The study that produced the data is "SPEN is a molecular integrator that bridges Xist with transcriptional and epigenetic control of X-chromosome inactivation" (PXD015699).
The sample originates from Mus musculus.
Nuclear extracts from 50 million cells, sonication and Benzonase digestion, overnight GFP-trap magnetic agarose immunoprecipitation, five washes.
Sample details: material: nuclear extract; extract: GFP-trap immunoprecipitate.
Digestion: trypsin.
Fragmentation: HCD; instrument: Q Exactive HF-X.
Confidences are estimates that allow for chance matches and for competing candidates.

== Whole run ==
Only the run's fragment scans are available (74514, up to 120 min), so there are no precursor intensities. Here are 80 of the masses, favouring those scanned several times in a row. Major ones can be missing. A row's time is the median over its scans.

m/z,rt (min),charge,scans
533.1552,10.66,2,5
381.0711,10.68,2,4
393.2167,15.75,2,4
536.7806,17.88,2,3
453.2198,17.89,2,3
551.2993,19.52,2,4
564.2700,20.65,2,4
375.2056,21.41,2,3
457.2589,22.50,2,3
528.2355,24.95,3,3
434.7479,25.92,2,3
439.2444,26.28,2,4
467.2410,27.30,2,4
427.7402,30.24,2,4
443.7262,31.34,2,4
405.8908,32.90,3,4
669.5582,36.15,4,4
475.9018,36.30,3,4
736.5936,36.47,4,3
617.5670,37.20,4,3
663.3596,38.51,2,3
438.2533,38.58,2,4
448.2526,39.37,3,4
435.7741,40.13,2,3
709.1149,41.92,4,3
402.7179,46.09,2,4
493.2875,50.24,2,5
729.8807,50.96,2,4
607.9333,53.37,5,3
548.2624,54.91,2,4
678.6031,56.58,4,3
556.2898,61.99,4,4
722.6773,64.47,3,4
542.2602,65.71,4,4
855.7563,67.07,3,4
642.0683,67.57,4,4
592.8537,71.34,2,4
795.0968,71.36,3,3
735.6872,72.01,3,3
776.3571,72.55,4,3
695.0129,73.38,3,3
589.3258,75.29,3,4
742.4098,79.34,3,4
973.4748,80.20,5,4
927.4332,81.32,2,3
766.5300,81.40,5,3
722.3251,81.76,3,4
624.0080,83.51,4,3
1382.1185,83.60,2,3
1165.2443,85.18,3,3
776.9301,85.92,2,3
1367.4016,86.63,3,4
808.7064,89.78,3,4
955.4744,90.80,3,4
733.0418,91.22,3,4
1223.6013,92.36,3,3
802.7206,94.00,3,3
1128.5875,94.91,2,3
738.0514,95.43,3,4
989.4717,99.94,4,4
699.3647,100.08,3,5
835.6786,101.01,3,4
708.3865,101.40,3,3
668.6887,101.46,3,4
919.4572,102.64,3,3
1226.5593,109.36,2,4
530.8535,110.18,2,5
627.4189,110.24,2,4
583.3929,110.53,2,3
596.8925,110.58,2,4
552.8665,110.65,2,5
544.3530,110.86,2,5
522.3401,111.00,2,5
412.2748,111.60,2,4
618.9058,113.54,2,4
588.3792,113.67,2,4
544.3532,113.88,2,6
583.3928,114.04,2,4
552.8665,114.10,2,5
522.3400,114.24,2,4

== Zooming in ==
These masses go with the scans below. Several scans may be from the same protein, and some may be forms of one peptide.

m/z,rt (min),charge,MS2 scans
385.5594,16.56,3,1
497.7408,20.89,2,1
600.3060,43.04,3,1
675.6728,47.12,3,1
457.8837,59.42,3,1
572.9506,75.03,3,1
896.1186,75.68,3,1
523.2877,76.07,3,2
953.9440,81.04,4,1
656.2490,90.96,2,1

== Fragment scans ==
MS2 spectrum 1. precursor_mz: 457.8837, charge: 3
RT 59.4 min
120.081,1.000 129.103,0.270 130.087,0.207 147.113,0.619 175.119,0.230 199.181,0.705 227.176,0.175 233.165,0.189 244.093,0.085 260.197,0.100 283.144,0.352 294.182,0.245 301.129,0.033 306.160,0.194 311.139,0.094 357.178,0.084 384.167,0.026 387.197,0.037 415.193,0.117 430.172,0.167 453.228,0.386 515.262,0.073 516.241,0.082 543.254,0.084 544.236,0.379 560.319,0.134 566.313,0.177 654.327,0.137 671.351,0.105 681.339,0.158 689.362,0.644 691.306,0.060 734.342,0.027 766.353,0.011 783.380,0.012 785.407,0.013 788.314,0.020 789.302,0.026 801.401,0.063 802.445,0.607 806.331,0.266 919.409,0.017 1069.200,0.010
Assigned peaks:
120.081 Imm-F
453.228 y3
544.236 b4
806.331 b6
175.119 y1
306.160 y2
566.313 y4
681.339 y5
415.193 b3
516.241 a4
691.306 b5
387.197 a3
789.302 b6-NH3
788.314 b6-H2O
919.409 b7
Match: REEEFDLFMR
Match probability: 99%

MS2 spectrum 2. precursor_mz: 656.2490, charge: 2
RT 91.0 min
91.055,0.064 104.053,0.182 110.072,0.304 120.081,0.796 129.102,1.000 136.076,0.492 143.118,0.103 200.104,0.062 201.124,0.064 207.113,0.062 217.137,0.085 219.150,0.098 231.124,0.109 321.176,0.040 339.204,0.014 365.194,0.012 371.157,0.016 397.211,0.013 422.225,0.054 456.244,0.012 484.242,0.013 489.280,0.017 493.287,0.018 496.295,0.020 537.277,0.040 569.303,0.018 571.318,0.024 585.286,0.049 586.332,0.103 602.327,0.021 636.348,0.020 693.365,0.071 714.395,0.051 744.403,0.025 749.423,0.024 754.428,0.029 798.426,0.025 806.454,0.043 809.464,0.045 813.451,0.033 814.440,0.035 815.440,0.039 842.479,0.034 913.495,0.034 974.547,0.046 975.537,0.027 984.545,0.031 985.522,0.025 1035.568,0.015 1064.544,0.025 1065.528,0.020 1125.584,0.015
Assigned peaks: -
Match: no peptide assigned

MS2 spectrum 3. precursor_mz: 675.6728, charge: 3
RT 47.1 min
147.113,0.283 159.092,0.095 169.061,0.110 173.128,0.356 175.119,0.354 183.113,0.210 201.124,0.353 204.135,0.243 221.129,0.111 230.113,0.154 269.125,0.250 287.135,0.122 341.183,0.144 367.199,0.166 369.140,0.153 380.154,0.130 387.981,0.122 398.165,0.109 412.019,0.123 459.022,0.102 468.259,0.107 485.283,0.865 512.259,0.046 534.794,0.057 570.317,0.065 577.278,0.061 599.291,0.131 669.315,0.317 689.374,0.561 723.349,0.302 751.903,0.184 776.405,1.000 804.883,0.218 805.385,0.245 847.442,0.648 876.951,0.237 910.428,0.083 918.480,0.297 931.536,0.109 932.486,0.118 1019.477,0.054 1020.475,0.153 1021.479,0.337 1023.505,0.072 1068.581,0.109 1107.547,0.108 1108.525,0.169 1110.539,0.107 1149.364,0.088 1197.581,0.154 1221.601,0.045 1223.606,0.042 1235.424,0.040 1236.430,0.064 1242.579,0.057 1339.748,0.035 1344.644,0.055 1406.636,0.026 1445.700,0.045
Assigned peaks:
147.113 y1
876.951 y15²⁺
751.903 y13²⁺
1068.581 y9
570.317 y10²⁺
534.794 y9²⁺
Match: GSQSYYTVAHAISERVEK
Match probability: 90%
Probable co-eluting peptide: QGTQYTFSSIEREEYGK [z=3] - y2 204.135, b3 287.135, y3 367.199, y7 910.428, y9 1110.539, y10 1197.581, y11 1344.644, y12 1445.700

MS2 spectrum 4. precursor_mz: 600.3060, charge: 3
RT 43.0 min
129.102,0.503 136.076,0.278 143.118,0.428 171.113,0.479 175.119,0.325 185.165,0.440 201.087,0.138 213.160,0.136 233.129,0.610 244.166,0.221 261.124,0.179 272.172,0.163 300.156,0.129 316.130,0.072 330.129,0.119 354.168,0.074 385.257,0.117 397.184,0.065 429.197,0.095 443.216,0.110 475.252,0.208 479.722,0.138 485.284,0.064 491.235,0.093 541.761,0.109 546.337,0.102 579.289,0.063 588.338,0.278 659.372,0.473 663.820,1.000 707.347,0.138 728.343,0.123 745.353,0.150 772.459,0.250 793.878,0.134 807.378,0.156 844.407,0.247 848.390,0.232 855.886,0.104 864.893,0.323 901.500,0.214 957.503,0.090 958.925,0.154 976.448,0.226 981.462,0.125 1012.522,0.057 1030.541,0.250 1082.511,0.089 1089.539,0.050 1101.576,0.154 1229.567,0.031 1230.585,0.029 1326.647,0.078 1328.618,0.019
Assigned peaks:
663.820 y10²⁺
185.165 a2
175.119 y1
136.076 Imm-Y
844.407 y6
745.353 y11²⁺
707.347 y5
213.160 b2
793.878 y12²⁺
981.462 y7
541.761 y8²⁺
491.235 y7²⁺
1082.511 y8
579.289 y4
Match: VLPYPFTHHQQFER
Match probability: 99%

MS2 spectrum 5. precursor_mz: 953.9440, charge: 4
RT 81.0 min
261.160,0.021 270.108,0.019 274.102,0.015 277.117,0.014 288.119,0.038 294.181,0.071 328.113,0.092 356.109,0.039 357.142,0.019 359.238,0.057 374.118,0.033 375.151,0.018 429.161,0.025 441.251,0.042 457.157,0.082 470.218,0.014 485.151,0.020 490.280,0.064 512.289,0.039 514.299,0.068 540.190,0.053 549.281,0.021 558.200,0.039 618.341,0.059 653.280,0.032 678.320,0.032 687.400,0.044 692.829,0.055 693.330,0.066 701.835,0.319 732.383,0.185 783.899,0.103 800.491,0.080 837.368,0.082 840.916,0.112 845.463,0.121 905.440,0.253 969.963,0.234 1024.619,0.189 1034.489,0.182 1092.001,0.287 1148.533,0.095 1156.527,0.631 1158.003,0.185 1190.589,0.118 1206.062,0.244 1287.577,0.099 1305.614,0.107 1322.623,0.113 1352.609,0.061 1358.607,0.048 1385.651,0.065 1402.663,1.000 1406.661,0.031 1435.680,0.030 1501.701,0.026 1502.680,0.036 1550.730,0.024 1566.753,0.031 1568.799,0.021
Assigned peaks:
1402.663 y12
1156.527 b19²⁺
701.835 y12²⁺
1092.001 b18²⁺
905.440 b15²⁺
1206.062 b20²⁺
969.963 b16²⁺
732.383 y6
1034.489 b17²⁺
845.463 y7
1190.589 y10
840.916 b14²⁺
1305.614 y11
783.899 b13²⁺
1287.577 y11-H2O
328.113 internal-PDD
457.157 internal-PDDE
800.491 b7
693.330 y12-NH3²⁺
1385.651 y12-NH3
490.280 y4
618.341 y5
359.238 y3
692.829 y12-H2O²⁺
687.400 b6
356.109 internal-EED-H2O
374.118 internal-EED
261.160 internal-FL
Match: RAFLQAILEHEEENEEEDEVPDDETLNQMIAR
Match probability: 99%

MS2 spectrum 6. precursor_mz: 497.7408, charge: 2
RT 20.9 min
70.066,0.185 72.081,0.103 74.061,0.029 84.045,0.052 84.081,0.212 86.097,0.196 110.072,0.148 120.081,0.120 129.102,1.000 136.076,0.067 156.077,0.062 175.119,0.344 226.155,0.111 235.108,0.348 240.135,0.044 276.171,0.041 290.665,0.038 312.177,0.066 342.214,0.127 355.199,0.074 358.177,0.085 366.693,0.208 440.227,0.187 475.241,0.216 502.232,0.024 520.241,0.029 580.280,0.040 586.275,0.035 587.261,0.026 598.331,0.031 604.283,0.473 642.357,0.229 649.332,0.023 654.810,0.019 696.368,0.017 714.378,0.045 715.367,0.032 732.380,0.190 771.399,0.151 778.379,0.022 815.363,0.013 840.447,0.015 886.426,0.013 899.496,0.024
Assigned peaks:
604.283 y4
235.108 a2
175.119 y1
475.241 y3
84.081 Imm-K-NH3
366.693 y5²⁺
732.380 y5
440.227 y6²⁺
110.072 Imm-H
120.081 Imm-F
358.177 y5-NH3²⁺
136.076 Imm-Y
312.177 y2
84.045 Imm-E-H2O
276.171 internal-FK
586.275 y4-H2O
520.241 b4
587.261 y4-NH3
502.232 b4-H2O
Match: DFKEYHR
Match probability: 99%

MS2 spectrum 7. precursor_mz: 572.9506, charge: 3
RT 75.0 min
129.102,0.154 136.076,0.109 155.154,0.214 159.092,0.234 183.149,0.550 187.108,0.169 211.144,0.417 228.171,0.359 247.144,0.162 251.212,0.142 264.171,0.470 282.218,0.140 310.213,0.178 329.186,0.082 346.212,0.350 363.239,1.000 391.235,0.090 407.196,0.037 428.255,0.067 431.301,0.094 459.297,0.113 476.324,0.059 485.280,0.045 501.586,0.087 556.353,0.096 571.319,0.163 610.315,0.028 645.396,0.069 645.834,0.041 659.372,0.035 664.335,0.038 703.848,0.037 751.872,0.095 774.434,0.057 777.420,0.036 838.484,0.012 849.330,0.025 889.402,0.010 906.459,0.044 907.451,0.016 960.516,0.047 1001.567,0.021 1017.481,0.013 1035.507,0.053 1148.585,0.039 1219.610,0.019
Assigned peaks:
187.108 a2
129.102 y1-H2O
751.872 y13²⁺
501.586 y13³⁺
1035.507 y8
906.459 y7
645.834 y11²⁺
1148.585 y9
664.335 y5
407.196 y3
777.420 y6
610.315 y10²⁺
1219.610 y10
1017.481 y8-H2O
Match: VDPDAALEELEKMEK
Match probability: 90%

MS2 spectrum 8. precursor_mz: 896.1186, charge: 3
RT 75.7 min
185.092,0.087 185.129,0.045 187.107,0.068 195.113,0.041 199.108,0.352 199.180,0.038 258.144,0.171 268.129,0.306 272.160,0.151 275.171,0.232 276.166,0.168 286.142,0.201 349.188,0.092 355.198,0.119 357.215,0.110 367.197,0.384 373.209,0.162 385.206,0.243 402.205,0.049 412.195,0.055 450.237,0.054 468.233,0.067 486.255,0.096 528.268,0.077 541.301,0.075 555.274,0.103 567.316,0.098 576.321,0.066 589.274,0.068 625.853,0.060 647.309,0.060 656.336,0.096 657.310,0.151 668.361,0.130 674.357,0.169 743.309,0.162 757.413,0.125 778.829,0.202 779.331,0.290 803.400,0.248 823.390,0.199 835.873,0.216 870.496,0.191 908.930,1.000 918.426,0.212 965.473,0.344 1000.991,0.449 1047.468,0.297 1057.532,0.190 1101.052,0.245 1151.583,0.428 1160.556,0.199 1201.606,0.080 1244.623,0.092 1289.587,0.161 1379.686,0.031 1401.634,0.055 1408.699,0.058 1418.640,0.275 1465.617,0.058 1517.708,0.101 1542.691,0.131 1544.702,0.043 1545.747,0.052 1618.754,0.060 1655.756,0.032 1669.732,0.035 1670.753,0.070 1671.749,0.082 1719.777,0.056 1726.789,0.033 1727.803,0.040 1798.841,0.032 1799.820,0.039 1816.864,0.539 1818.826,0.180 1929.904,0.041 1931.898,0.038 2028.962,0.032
Assigned peaks:
908.930 y16²⁺
1816.864 y16
1000.991 y18²⁺
1151.583 y21²⁺
367.197 b4-H2O
199.108 b2
965.473 y17²⁺
268.129 b3-H2O
1047.468 y9
1418.640 y12
803.400 y7
1101.052 y20²⁺
385.206 b4
275.171 y2
918.426 y8
286.142 b3
1160.556 y10
870.496 b9
1057.532 y19²⁺
258.144 a3
674.357 y6
373.209 internal-TSLA
1289.587 y11
657.310 internal-PTTVEE
272.160 internal-SLA
668.361 b7-H2O
757.413 b8
357.215 a4
555.274 b6-H2O
1517.708 y13
486.255 b5
1244.623 y23²⁺
185.092 internal-PS
528.268 internal-PTTVE
187.107 internal-SV
1618.754 y14
402.205 y7²⁺
185.129 internal-LA
1799.820 y16-NH3
1798.841 y16-H2O
Match: TPSVTSLALPTTVEELEDEGARDQK
Match probability: 99%

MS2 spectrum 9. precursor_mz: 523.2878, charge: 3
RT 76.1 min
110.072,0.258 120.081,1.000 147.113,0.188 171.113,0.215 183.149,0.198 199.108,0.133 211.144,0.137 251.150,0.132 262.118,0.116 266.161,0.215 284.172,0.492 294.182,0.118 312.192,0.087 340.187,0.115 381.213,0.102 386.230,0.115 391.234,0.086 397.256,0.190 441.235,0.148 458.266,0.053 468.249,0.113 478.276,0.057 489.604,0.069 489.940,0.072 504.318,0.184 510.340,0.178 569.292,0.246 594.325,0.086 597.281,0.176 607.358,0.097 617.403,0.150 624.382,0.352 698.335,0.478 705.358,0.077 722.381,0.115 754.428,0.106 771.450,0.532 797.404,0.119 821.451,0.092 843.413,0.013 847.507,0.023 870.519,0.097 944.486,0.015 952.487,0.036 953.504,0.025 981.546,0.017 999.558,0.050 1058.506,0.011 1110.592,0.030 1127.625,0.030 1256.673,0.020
Assigned peaks:
120.081 Imm-F
771.450 y6
284.172 y2
698.335 b6
624.382 y5
110.072 Imm-H
569.292 b5
171.113 a2
266.161 y2-H2O
183.149 internal-PL-CO
397.256 y3
147.113 y1
510.340 y4
441.235 b4
211.144 internal-PL
199.108 b2
251.150 internal-LH
797.404 b7
294.182 b3-H2O
262.118 internal-FN
386.230 y6²⁺
340.187 internal-PLE
468.249 internal-PLEQ
754.428 y6-NH3
607.358 y5-NH3
870.519 y7
312.192 b3
489.940 y12³⁺ M+1
489.604 y12³⁺
478.276 internal-NLLH
999.558 y8
1110.592 y9-NH3
1127.625 y9
1256.673 y10
981.546 y8-H2O
1058.506 b9
Match: TPLEQEVFNLLHK
Match probability: 95%

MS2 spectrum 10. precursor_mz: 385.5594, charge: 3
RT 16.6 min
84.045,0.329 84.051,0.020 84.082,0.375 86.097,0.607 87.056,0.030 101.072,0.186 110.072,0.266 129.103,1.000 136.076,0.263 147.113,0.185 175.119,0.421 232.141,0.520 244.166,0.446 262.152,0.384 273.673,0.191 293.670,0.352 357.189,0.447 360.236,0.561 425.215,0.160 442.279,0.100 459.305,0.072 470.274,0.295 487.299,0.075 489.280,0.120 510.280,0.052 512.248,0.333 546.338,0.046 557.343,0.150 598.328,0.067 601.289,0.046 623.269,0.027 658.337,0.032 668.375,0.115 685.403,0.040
Assigned peaks:
129.103 y1-H2O
86.097 Imm-L/I
357.189 b3
244.166 y2
84.082 Imm-K-NH3
84.045 Imm-E-H2O
470.274 b4
101.072 Imm-Q
147.113 y1
557.343 y5
668.375 y6-NH3
442.279 a4
598.328 b5
685.403 y6
87.056 Imm-N
Match: REAIQANKPK
Match probability: 99%

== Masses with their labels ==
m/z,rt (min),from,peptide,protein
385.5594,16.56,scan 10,REAIQANKPK,Utp14a
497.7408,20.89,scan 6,DFKEYHR,Smarca2
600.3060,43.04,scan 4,VLPYPFTHHQQFER,Utp14a
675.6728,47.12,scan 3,GSQSYYTVAHAISERVEK,Smarca2
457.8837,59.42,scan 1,REEEFDLFMR,Smarca2
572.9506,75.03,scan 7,VDPDAALEELEKMEK,Utp14a
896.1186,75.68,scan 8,TPSVTSLALPTTVEELEDEGARDQK,Utp14a
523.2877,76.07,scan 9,TPLEQEVFNLLHK,Utp14a (or a close relative)
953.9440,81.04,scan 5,RAFLQAILEHEEENEEEDEVPDDETLNQMIAR,Smarca2
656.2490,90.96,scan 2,unknown,-

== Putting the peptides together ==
- Scans 1, 3, 5 and 6: 4 peptides of SWI/SNF-related matrix-associated actin-dependent regulator of chromatin subfamily A member 2 (Smarca2, Q6DIC0). These scans cover residues 466-472, 702-719 and 1219-1260 of its 1577 residues.
- Scans 4, 7, 8, 9 and 10: 5 peptides of U3 small nucleolar RNA-associated protein 14 homolog A (Utp14a, Q640M1). These scans cover residues 182-194, 274-288, 565-589, 610-619 and 681-694 of its 767 residues. 1 of the peptides could also come from a close relative.